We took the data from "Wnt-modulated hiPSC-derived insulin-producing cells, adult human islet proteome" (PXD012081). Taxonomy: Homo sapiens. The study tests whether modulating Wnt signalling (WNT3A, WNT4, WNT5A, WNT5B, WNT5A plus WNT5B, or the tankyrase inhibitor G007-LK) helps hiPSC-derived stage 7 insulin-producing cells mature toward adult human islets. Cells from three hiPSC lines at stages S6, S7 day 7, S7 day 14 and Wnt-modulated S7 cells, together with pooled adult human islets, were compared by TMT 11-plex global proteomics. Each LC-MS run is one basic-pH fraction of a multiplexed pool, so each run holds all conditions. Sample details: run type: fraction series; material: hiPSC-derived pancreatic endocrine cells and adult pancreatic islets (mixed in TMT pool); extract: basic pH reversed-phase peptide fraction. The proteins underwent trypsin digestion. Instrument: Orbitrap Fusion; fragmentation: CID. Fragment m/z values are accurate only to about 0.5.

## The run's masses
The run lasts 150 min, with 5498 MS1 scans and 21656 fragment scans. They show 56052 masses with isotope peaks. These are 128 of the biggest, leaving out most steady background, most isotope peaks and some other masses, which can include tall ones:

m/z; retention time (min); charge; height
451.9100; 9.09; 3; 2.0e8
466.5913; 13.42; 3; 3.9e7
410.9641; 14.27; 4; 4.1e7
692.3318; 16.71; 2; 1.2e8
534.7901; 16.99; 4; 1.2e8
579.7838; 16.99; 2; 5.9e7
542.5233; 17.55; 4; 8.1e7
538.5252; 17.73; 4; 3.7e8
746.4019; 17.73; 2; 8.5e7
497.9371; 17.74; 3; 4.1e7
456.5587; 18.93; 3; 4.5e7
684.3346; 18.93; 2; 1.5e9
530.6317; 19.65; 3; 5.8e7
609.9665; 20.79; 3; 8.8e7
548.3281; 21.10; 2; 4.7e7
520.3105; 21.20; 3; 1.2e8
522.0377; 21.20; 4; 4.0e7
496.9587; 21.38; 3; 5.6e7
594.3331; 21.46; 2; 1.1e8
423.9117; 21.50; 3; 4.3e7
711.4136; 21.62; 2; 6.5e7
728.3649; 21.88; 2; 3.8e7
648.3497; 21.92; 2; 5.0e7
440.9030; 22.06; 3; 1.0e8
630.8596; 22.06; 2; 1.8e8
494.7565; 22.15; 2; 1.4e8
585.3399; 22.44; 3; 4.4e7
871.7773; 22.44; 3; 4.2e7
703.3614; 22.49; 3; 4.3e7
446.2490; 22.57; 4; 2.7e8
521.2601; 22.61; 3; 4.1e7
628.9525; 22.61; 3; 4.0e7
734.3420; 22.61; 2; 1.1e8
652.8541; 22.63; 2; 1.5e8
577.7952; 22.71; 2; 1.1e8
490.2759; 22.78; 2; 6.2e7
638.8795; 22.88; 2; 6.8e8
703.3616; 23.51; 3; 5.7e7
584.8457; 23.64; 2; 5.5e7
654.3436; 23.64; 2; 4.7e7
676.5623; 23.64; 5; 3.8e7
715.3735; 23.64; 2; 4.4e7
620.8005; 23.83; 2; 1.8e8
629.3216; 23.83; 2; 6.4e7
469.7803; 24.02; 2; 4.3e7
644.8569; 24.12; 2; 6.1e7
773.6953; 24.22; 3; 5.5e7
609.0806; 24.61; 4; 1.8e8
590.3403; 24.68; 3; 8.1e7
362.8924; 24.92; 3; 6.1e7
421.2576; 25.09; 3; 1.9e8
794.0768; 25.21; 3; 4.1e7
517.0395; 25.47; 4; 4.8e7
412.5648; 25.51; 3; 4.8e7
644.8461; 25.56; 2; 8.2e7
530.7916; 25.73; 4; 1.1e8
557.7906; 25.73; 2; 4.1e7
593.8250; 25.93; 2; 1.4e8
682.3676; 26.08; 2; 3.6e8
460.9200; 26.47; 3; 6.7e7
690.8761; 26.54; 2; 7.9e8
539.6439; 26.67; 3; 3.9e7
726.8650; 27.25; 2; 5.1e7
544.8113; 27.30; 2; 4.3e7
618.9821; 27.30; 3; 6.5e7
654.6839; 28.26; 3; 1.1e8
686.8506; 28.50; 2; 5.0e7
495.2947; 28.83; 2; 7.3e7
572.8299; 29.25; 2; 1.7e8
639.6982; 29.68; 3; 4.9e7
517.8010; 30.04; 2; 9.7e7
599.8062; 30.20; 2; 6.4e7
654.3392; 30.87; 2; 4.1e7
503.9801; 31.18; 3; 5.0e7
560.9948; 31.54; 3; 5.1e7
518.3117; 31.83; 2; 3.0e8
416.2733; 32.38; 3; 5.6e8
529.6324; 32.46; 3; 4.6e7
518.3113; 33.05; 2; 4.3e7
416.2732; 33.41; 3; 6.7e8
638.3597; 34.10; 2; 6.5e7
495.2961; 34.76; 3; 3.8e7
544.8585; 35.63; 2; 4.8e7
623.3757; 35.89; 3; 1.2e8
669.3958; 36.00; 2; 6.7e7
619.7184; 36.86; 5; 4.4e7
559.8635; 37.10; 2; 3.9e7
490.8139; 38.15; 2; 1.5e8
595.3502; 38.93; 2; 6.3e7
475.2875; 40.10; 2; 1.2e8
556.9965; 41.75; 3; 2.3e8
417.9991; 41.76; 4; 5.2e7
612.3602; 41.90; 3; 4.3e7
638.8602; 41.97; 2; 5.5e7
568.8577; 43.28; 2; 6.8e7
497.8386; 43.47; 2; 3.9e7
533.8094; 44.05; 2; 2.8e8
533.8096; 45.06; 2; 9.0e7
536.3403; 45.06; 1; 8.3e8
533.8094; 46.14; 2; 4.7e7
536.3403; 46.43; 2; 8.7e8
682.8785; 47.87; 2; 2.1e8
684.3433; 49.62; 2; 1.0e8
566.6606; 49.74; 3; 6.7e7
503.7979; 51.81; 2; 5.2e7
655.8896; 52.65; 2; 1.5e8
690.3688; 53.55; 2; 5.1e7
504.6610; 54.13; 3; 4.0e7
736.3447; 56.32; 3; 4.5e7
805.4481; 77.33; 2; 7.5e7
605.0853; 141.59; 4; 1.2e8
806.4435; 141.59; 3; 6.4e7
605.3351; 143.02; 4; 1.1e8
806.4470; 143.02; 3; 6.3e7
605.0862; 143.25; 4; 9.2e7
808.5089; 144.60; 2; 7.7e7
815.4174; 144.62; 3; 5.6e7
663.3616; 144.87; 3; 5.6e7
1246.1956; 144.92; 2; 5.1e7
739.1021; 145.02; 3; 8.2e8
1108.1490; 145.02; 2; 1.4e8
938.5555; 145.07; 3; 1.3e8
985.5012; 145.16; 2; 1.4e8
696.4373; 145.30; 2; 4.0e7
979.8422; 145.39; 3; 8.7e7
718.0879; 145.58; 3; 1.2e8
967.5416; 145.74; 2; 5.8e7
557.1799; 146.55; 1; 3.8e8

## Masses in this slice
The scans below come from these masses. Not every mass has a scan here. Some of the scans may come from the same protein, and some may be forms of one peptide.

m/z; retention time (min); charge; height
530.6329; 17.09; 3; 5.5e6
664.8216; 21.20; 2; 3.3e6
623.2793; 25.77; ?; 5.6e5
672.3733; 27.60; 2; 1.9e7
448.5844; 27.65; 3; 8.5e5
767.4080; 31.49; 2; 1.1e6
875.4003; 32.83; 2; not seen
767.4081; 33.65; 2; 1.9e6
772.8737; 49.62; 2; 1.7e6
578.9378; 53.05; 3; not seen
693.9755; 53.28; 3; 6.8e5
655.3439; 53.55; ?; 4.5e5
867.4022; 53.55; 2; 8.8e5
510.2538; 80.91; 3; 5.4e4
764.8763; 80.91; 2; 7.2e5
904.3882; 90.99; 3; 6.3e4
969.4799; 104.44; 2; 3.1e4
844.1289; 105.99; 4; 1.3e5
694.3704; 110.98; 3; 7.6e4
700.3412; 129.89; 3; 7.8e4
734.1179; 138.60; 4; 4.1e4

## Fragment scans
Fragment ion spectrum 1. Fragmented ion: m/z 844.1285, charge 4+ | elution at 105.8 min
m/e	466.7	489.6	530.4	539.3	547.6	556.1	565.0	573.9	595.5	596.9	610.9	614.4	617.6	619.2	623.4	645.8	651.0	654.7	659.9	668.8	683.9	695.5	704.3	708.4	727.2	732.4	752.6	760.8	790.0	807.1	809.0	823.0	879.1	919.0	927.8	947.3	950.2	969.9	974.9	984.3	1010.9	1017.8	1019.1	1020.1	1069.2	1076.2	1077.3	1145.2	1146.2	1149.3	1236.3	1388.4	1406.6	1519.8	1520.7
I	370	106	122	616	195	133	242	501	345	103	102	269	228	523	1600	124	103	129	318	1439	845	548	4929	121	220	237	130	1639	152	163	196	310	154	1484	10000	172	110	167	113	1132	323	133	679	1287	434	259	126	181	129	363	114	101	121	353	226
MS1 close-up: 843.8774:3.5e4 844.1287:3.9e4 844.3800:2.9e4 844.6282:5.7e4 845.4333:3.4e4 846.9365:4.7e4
Match: [TMT6plex]-NC[Carbamidomethyl]IDTNEC[Carbamidomethyl]VALPGSC[Carbamidomethyl]SPGTC[Carbamidomethyl]QN[Deamidated]LEGSFR
Conf.: tentative
Other contenders: [TMT6plex]-NC[Carbamidomethyl]IDTN[Deamidated]EC[Carbamidomethyl]VALPGSC[Carbamidomethyl]SPGTC[Carbamidomethyl]QNLEGSFR - speculative; [TMT6plex]-NC[Carbamidomethyl]IDTNEC[Carbamidomethyl]VALPGSC[Carbamidomethyl]SPGTC[Carbamidomethyl]QNLEGSFR selected as M+1 - speculative; [TMT6plex]-NC[Carbamidomethyl]IDTNEC[Carbamidomethyl]VALPGSC[Carbamidomethyl]SPGTC[Carbamidomethyl]Q[Deamidated]NLEGSFR - speculative
Source protein: Fibrillin-2 (FBN2, P35556)
Annotated peaks for the leading candidate: y(5) at 595.5 | b(3) at 617.6 | y(12)^2+ at 683.9 | b(4) at 732.4 | b(11)^2+ at 760.8 | y(17)-18^2+ at 919.0 | y(17)^2+ at 927.8 | y(18)^2+ at 984.3 | y(19)-18^2+ at 1010.9 | y(19)^2+ at 1020.1 | b(11) at 1519.8 | b(11) isotope at 1520.7

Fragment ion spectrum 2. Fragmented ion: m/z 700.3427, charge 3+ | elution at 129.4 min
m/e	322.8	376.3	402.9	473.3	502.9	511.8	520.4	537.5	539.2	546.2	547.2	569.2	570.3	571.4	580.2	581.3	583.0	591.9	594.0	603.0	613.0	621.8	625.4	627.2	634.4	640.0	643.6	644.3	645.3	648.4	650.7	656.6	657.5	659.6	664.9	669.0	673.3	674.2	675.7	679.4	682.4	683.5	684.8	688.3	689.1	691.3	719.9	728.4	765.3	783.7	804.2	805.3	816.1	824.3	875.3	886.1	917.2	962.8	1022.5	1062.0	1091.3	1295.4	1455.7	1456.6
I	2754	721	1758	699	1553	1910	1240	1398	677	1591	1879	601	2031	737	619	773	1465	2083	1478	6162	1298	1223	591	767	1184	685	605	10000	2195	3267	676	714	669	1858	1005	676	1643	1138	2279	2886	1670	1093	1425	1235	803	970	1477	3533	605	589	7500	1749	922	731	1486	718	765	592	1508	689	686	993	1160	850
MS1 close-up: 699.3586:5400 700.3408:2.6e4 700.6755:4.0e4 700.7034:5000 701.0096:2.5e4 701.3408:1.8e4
Match: [TMT6plex]-NLIGTFM[Oxidation]C[Carbamidomethyl]IC[Carbamidomethyl]PPGM[Oxidation]AR
Conf.: firm
Source protein: Fibrillin-2 (FBN2, P35556)
Annotated peaks: y(6)^2+ at 322.8 | y(7)^2+ at 402.9 | b(7)^2+ at 511.8 | y(9)^2+ at 539.2 | y(5) at 547.2 | b(3) at 570.3 | b(3) isotope at 571.4 | b(8)-18^2+ at 583.0 | b(8)^2+ at 591.9 | y(10)^2+ at 613.0 | y(6)-17 at 627.2 | y(6) at 644.3 | y(6) isotope at 645.3 | b(9)^2+ at 648.4 | b(5) or b(10)^2+ at 728.4 | y(13)^2+ at 765.3 | y(7) at 804.2 | y(7) isotope at 805.3 | b(15)^2+ at 962.8 | b(7) at 1022.5 | b(10) at 1455.7 | b(10) isotope at 1456.6

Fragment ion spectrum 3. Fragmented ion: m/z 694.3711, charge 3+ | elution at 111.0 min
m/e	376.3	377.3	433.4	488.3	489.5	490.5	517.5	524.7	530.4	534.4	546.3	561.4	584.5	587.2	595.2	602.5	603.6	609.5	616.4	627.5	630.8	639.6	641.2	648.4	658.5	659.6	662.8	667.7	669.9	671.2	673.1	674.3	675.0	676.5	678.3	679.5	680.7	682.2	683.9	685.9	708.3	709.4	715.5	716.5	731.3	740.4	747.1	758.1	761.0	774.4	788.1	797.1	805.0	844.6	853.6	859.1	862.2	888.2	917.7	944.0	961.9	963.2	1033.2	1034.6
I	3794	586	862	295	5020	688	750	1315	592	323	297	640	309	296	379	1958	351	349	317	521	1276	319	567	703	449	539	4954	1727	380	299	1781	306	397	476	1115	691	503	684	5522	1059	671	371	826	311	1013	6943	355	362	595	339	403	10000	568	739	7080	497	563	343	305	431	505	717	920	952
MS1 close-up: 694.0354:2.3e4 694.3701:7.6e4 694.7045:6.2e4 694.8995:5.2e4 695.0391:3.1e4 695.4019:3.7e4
Match: [TMT6plex]-SGC[Carbamidomethyl]VNMC[Carbamidomethyl]EQALLIK[TMT6plex]
Conf.: good
Source protein: Zinc finger protein 618 (ZNF618, Q5T7W0)
Annotated peaks: y(1) at 376.3 | y(1) isotope at 377.3 | y(2) at 489.5 | y(2) isotope at 490.5 | b(3) at 534.4 | y(3) or y(8)^2+ at 602.5 | y(9)^2+ at 667.7 | b(10)^2+ at 683.9 | y(4) at 715.5 | y(4) isotope at 716.5 | b(11)-18^2+ at 731.3 | b(11)^2+ at 740.4 | b(12)^2+ at 797.1 | b(13)^2+ at 853.6

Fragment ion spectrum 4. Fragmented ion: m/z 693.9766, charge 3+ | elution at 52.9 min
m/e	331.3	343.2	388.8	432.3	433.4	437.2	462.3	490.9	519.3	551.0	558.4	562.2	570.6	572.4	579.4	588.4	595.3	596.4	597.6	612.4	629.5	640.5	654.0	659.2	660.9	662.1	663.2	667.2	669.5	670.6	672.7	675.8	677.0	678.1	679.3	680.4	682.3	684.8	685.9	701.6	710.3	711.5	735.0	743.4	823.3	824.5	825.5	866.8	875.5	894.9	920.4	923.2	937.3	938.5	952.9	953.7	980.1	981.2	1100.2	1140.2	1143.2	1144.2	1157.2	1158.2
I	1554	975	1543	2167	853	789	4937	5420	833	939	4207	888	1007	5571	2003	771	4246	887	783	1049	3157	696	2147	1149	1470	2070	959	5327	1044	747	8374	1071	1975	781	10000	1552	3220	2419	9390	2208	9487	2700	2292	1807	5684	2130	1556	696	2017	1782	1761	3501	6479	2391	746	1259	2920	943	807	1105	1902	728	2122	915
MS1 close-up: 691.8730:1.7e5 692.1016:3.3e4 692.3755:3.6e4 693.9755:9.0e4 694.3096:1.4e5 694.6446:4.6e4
Match: [TMT6plex]-C[Carbamidomethyl]EC[Carbamidomethyl]PM[Oxidation]GYNLDYTGVR
Conf.: firm
Source protein: Fibrillin-2 (FBN2, P35556)
Annotated peaks: y(4) at 432.3 | y(4) isotope at 433.4 | b(2) at 519.3 | y(9)^2+ at 551.0 | b(7)^2+ at 572.4 | y(10)^2+ at 579.4 | y(5) at 595.3 | y(5) isotope at 596.4 | b(8)^2+ at 629.5 | b(3) at 679.3 | b(3) isotope at 680.4 | b(9)^2+ at 685.9 | y(12)^2+ at 701.6 | y(6) at 710.3 | y(6) isotope at 711.5 | b(10)^2+ at 743.4 | y(7) at 823.3 | y(7) isotope at 824.5 | b(12)^2+ at 875.5 | b(13)-18^2+ at 894.9 | b(5) at 923.2 | y(8) at 937.3 | b(14)^2+ at 953.7 | b(6) at 980.1 | b(6) isotope at 981.2 | b(7) at 1143.2 | b(7) isotope at 1144.2

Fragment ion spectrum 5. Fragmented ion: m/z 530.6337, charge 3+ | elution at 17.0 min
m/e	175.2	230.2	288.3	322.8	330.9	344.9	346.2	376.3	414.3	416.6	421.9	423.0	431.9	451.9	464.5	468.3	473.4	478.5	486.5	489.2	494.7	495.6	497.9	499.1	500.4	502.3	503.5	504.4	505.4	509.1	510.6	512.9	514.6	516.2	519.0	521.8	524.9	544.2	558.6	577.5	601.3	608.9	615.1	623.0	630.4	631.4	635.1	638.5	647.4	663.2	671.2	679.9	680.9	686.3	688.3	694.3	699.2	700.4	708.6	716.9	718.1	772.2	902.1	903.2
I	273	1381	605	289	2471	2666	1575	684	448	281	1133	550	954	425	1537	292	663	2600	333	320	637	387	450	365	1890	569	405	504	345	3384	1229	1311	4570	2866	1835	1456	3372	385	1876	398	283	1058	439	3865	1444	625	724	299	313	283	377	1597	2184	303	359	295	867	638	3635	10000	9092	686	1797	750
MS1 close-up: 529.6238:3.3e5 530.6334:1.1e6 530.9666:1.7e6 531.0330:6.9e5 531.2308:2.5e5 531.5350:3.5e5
Match: [TMT6plex]-TK[TMT6plex]PGIC[Carbamidomethyl]ENGR
Conf.: firm
Source protein: Fibrillin-2 (FBN2, P35556) (or a close relative)
Annotated peaks: b(1) at 330.9 | b(2)^2+ at 344.9 | b(4)^2+ at 421.9 | b(5)^2+ at 478.5 | b(6)^2+ at 558.6 | b(7)^2+ at 623.0 | y(9)^2+ at 630.4 | y(5) at 635.1 | b(8)^2+ at 679.9 | b(2) at 688.3 | b(9)-18^2+ at 699.2 | b(9)^2+ at 708.6 | y(8) at 902.1 | y(8) isotope at 903.2

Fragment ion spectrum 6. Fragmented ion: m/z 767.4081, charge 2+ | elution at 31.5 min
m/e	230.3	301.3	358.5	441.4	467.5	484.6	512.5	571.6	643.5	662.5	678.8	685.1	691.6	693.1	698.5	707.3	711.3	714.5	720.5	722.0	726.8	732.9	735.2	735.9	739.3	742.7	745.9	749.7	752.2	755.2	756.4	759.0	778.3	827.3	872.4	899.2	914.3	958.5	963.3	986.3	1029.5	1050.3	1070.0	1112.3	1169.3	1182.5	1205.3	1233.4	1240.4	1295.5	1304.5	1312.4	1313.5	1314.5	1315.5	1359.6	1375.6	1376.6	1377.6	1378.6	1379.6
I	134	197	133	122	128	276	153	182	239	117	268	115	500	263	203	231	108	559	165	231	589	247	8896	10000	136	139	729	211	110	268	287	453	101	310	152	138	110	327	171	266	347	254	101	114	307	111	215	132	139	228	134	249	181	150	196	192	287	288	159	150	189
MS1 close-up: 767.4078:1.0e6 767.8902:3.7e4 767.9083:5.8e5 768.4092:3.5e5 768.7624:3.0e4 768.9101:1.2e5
Match: [TMT6plex]-AGM[Oxidation]AMAGQSPVLR
Conf.: good
Source protein: Polypyrimidine tract-binding protein 1 (PTBP1, P26599)
Annotated peaks: b(5) at 707.3 | y(7) at 756.4 | y(8) at 827.3 | y(9) at 958.5 | y(10) at 1029.5 | b(9) at 1050.3

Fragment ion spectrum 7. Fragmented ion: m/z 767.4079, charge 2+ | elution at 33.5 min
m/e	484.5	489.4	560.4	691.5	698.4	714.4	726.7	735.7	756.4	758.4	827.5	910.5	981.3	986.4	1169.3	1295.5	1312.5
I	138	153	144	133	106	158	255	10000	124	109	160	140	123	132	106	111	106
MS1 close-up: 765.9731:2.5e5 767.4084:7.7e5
Match: [TMT6plex]-AGMAM[Oxidation]AGQSPVLR
Conf.: good
Source protein: Polypyrimidine tract-binding protein 1 (PTBP1, P26599)
Annotated peaks: b(4) at 560.4

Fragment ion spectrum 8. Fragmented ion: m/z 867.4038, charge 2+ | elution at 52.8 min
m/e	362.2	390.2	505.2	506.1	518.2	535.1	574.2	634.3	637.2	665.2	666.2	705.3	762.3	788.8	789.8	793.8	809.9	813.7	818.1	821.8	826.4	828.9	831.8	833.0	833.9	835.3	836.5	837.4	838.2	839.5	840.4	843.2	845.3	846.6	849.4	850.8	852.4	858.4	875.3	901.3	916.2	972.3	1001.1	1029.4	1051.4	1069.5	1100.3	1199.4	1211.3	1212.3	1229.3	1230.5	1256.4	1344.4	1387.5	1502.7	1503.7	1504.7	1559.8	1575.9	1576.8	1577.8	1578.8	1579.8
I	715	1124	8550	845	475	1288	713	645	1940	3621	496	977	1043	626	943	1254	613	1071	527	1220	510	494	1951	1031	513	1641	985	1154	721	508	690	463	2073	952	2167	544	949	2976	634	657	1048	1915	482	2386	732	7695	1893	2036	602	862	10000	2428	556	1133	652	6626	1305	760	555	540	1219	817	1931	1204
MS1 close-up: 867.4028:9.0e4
Match: [TMT6plex]-C[Carbamidomethyl]DC[Carbamidomethyl]PPGLAVGMDGR
Conf.: firm
Source protein: Fibrillin-2 (FBN2, P35556)
Annotated peaks: a(1) at 362.2 | b(1) at 390.2 | b(2) at 505.2 | b(2) isotope at 506.1 | y(5)-17 at 518.2 | y(5) at 535.1 | y(6) at 634.3 | a(3) at 637.2 | b(3) at 665.2 | b(3) isotope at 666.2 | y(7) at 705.3 | b(4) at 762.3 | y(8) at 818.1 | y(9) at 875.3 | b(6) at 916.2 | y(10) at 972.3 | b(7) at 1029.4 | y(11)-18 at 1051.4 | y(11) at 1069.5 | b(8) at 1100.3 | b(9) at 1199.4 | y(12) at 1229.3 | y(12) isotope at 1230.5 | b(10) at 1256.4 | y(13) at 1344.4 | b(11) at 1387.5 | b(12) at 1502.7 | b(12) isotope at 1503.7 | b(13) at 1559.8

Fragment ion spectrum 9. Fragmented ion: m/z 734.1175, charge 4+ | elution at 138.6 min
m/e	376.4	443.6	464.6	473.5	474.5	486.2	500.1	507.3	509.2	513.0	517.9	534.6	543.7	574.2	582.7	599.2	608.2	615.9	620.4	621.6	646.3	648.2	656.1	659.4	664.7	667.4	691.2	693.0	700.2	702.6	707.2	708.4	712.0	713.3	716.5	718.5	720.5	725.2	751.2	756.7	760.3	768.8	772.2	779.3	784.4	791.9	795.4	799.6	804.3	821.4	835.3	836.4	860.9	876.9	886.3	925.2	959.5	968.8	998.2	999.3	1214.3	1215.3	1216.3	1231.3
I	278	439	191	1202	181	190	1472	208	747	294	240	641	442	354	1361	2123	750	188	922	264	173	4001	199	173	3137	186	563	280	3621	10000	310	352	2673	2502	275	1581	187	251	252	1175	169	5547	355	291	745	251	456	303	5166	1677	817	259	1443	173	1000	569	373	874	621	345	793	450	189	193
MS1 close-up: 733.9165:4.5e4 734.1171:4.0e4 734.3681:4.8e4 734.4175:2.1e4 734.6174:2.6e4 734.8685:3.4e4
Match: [TMT6plex]-NYISQYSEIAIQMM[Oxidation]MHM[Oxidation]QPK[TMT6plex]
Conf.: tentative
Other contenders: [TMT6plex]-NYISQYSEIAIQM[Oxidation]MMHM[Oxidation]QPK[TMT6plex] - speculative; [TMT6plex]-NYISQYSEIAIQMM[Oxidation]M[Oxidation]HMQPK[TMT6plex] - speculative; [TMT6plex]-NYISQYSEIAIQMMM[Oxidation]HM[Oxidation]QPK[TMT6plex] - speculative
Source protein: Prosaposin (PSAP, P07602)
Annotated peaks for the leading candidate: y(1) at 376.4 | y(2) at 473.5 | y(2) isotope at 474.5 | b(2) at 507.3 | y(7)^2+ at 582.7 | b(3) at 620.4 | y(8)^2+ at 648.2 | b(10)^2+ at 700.2 | b(4) at 707.2 | y(9)^2+ at 712.0 | b(11)^2+ at 756.7 | y(10)^2+ at 768.8 | y(11)^2+ at 804.3 | b(5) at 835.3 | b(5) isotope at 836.4 | y(12)^2+ at 860.9 | b(13)^2+ at 886.3 | y(13)^2+ at 925.2 | y(14)^2+ at 968.8

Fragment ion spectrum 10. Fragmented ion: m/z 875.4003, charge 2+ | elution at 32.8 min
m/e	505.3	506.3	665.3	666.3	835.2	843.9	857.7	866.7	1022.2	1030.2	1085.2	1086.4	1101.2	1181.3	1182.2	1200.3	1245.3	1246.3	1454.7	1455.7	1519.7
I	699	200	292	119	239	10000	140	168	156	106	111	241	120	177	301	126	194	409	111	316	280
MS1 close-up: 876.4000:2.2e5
Match: [TMT6plex]-C[Carbamidomethyl]DC[Carbamidomethyl]PPGLAVGM[Oxidation]DGR
Conf.: tentative
Source protein: Fibrillin-2 (FBN2, P35556), if the peptide is right
Annotated peaks: b(2) at 505.3 | b(2) isotope at 506.3 | b(3) at 665.3 | b(3) isotope at 666.3

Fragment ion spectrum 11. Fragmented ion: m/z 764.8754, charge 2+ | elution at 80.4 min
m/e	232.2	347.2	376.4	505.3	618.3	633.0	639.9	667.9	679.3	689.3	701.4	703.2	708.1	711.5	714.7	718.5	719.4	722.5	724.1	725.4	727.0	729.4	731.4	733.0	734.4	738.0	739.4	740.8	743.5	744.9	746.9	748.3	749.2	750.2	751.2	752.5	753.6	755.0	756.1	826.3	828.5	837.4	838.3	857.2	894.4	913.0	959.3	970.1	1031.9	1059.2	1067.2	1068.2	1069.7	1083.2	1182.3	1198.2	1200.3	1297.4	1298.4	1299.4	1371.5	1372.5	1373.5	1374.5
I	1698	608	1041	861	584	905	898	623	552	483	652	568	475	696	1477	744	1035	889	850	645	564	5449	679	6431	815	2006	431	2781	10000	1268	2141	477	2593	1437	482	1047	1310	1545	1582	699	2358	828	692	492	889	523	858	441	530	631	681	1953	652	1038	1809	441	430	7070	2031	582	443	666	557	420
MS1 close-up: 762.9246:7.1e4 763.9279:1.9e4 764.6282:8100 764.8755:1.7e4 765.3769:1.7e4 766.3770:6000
Match: [TMT6plex]-TGMC[Carbamidomethyl]FSGLVN[Deamidated]GR
Conf.: firm
Source protein: Fibrillin-2 (FBN2, P35556)
Annotated peaks: y(2) at 232.2 | y(3) at 347.2 | b(4) at 679.3 | y(7) at 703.2 | b(5) at 826.3 | b(7) at 970.1 | b(8) at 1083.2 | b(9) at 1182.3 | y(11) at 1198.2 | b(10) at 1297.4 | b(10) isotope at 1298.4

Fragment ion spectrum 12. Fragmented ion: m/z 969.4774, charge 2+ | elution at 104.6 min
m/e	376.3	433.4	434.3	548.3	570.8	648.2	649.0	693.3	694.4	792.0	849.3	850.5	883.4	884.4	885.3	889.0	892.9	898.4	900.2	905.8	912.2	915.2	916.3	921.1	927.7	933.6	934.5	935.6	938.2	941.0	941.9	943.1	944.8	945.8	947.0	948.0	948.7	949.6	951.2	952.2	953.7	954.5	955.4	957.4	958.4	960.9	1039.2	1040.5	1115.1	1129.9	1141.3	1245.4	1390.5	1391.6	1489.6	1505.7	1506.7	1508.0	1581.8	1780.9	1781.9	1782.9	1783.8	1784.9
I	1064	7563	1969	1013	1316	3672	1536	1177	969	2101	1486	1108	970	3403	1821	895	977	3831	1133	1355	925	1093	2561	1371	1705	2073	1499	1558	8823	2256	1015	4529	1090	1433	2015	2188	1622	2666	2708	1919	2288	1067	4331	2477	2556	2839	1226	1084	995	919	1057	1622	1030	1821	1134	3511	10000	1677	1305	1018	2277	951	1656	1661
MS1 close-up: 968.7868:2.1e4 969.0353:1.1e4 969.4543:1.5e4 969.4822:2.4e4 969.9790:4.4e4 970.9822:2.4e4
Match: [TMT6plex]-QSFC[Carbamidomethyl]FTNFEN[Deamidated]GK[TMT6plex]
Conf.: tentative
Source protein: Fibrillin-2 (FBN2, P35556), if the peptide is right
Annotated peaks: y(1) at 376.3 | y(2) at 433.4 | y(2) isotope at 434.3 | y(3) at 548.3 | y(6) at 938.2 | b(9) at 1390.5 | b(10) at 1505.7

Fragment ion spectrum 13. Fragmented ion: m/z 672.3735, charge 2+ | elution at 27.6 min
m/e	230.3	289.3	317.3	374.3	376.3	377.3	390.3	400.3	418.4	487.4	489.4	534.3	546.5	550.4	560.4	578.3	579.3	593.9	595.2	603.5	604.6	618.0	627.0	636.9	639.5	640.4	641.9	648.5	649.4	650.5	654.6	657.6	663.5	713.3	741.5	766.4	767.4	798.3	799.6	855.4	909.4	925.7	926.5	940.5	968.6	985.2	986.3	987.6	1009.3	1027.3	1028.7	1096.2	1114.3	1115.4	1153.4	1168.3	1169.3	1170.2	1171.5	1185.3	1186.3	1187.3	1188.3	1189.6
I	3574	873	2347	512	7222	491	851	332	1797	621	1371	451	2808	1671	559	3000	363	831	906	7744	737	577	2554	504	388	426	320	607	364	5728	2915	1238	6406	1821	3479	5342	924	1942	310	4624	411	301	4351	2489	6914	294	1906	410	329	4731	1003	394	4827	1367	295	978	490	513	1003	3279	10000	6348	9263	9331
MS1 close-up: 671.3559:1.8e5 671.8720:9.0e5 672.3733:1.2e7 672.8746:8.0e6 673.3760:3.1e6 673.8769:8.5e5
Match: [TMT6plex]-STC[Carbamidomethyl]YGGIK[TMT6plex]
Conf.: firm
Source protein: Fibrillin-2 (FBN2, P35556)
Annotated peaks: a(1) at 289.3 | b(1) at 317.3 | y(1) at 376.3 | y(1) isotope at 377.3 | a(2) at 390.3 | b(2)-18 at 400.3 | b(2) at 418.4 | y(2) at 489.4 | y(3) at 546.5 | a(3) at 550.4 | b(3)-18 at 560.4 | b(3) at 578.3 | b(3) isotope at 579.3 | y(4) at 603.5 | y(4) isotope at 604.6 | parent-18^2+ at 663.5 | a(4) at 713.3 | b(4) at 741.5 | y(5) at 766.4 | y(5) isotope at 767.4 | b(5) at 798.3 | b(6) at 855.4 | y(6) at 926.5 | a(7) at 940.5 | b(7) at 968.6

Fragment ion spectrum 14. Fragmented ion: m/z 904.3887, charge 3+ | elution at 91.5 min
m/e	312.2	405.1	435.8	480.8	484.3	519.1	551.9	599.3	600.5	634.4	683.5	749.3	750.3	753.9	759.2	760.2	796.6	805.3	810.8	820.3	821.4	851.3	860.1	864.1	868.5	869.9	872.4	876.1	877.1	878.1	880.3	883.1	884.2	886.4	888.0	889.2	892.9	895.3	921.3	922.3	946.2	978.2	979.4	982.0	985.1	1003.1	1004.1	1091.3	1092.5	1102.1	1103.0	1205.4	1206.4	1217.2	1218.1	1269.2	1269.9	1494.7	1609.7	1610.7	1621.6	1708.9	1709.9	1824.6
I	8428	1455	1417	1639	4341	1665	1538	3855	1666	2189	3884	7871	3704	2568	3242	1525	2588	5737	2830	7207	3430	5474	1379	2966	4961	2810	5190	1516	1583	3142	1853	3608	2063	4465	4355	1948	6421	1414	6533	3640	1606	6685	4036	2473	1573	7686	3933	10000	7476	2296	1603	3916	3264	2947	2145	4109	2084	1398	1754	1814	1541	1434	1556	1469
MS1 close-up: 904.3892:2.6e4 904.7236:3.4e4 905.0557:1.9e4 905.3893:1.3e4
Match: [TMT6plex]-GFSLDATGLNC[Carbamidomethyl]EDVDEC[Carbamidomethyl]DGN[Deamidated]HR
Conf.: firm
Source protein: Fibrillin-2 (FBN2, P35556)
Annotated peaks: y(2) at 312.2 | y(4) at 484.3 | y(9)^2+ at 551.9 | y(5) at 599.3 | b(4) at 634.4 | b(11)^2+ at 683.5 | b(5) at 749.3 | b(5) isotope at 750.3 | y(12)^2+ at 753.9 | y(6) at 759.2 | y(6) isotope at 760.2 | b(13)^2+ at 805.3 | y(13)^2+ at 810.8 | b(6) at 820.3 | b(6) isotope at 821.4 | y(7) at 888.0 | b(7) at 921.3 | b(7) isotope at 922.3 | y(16)^2+ at 946.2 | b(8) at 978.2 | b(8) isotope at 979.4 | y(17)^2+ at 982.0 | y(8)-18 at 985.1 | y(8) at 1003.1 | y(8) isotope at 1004.1 | b(9) at 1091.3 | y(9) at 1102.1 | y(9) isotope at 1103.0 | b(10) at 1205.4 | b(10) isotope at 1206.4 | y(10) at 1217.2 | y(10) isotope at 1218.1 | b(21)^2+ at 1269.2 | b(12) at 1494.7 | b(13) at 1609.7 | b(13) isotope at 1610.7

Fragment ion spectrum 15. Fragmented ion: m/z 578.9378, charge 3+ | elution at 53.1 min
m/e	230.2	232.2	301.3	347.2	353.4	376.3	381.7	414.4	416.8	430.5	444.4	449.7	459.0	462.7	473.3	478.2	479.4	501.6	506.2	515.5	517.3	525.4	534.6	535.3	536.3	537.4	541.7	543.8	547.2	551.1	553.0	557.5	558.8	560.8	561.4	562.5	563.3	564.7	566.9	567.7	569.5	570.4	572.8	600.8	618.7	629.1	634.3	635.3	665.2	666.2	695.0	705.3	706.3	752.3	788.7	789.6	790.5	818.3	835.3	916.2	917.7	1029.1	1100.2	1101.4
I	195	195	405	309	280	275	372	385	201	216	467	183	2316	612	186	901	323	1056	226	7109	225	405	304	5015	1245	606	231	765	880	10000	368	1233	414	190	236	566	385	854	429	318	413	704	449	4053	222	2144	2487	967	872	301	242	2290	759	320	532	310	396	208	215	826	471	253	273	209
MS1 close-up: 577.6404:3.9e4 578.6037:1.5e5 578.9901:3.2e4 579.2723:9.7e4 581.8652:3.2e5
Match: [TMT6plex]-C[Carbamidomethyl]DC[Carbamidomethyl]PPGLAVGMDGR selected as M+1
Conf.: firm
Source protein: Fibrillin-2 (FBN2, P35556)
Annotated peaks: y(2) at 232.2 | y(3) at 347.2 | y(4) at 478.2 | b(7)^2+ at 515.5 | y(11)^2+ or y(5) at 535.3 | b(8)-18^2+ at 541.7 | b(8)^2+ at 551.1 | b(10)^2+ at 629.1 | y(6) at 634.3 | y(6) isotope at 635.3 | b(3) at 665.2 | b(3) isotope at 666.2 | y(7) at 705.3 | y(7) isotope at 706.3 | y(8) at 818.3

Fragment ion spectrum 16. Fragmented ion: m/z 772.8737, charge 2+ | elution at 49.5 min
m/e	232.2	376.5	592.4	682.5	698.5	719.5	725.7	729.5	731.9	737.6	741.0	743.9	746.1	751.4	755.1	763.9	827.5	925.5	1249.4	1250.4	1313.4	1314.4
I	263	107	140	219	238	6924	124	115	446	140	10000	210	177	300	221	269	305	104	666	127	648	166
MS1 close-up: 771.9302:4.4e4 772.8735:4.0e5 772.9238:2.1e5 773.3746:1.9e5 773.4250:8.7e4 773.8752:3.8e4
Match: unknown

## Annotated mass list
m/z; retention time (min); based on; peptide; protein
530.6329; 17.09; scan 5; [TMT6plex]-TK[TMT6plex]PGIC[Carbamidomethyl]ENGR; FBN2 (or a close relative)
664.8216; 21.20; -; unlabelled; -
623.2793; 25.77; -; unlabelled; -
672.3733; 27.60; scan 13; [TMT6plex]-STC[Carbamidomethyl]YGGIK[TMT6plex]; FBN2
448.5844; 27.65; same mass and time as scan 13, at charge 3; [TMT6plex]-STC[Carbamidomethyl]YGGIK[TMT6plex]; FBN2
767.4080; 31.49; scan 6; [TMT6plex]-AGM[Oxidation]AMAGQSPVLR; PTBP1
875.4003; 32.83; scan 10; [TMT6plex]-C[Carbamidomethyl]DC[Carbamidomethyl]PPGLAVGM[Oxidation]DGR (uncertain); FBN2, if the peptide is right
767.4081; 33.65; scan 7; [TMT6plex]-AGMAM[Oxidation]AGQSPVLR; PTBP1
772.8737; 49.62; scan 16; unlabelled; -
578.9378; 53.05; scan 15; [TMT6plex]-C[Carbamidomethyl]DC[Carbamidomethyl]PPGLAVGMDGR selected as M+1; FBN2
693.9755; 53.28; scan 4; [TMT6plex]-C[Carbamidomethyl]EC[Carbamidomethyl]PM[Oxidation]GYNLDYTGVR; FBN2
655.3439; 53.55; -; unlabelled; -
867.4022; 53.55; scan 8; [TMT6plex]-C[Carbamidomethyl]DC[Carbamidomethyl]PPGLAVGMDGR; FBN2
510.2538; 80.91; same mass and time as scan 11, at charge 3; [TMT6plex]-TGMC[Carbamidomethyl]FSGLVN[Deamidated]GR; FBN2
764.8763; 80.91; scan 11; [TMT6plex]-TGMC[Carbamidomethyl]FSGLVN[Deamidated]GR; FBN2
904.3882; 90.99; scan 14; [TMT6plex]-GFSLDATGLNC[Carbamidomethyl]EDVDEC[Carbamidomethyl]DGN[Deamidated]HR; FBN2
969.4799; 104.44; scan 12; [TMT6plex]-QSFC[Carbamidomethyl]FTNFEN[Deamidated]GK[TMT6plex] (only a guess); FBN2, if the peptide is right
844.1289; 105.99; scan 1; [TMT6plex]-NC[Carbamidomethyl]IDTNEC[Carbamidomethyl]VALPGSC[Carbamidomethyl]SPGTC[Carbamidomethyl]QN[Deamidated]LEGSFR (modification uncertain); FBN2
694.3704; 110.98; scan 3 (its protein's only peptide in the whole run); [TMT6plex]-SGC[Carbamidomethyl]VNMC[Carbamidomethyl]EQALLIK[TMT6plex]; ZNF618 (rests on one peptide)
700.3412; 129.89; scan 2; [TMT6plex]-NLIGTFM[Oxidation]C[Carbamidomethyl]IC[Carbamidomethyl]PPGM[Oxidation]AR; FBN2
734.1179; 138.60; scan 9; [TMT6plex]-NYISQYSEIAIQMM[Oxidation]MHM[Oxidation]QPK[TMT6plex] (site uncertain); PSAP

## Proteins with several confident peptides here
- Scans 1, 2, 4, 5, 8, 11, 13, 14 and 15: 8 peptides of Fibrillin-2 (FBN2, P35556). These scans cover residues 363-374, 682-695, 704-711, 2013-2040, 2196-2210, 2314-2329, 2344-2353 and 2602-2623 of its 2912 residues. 1 of the peptides could also come from a close relative. Scans 10 and 12 may belong here too.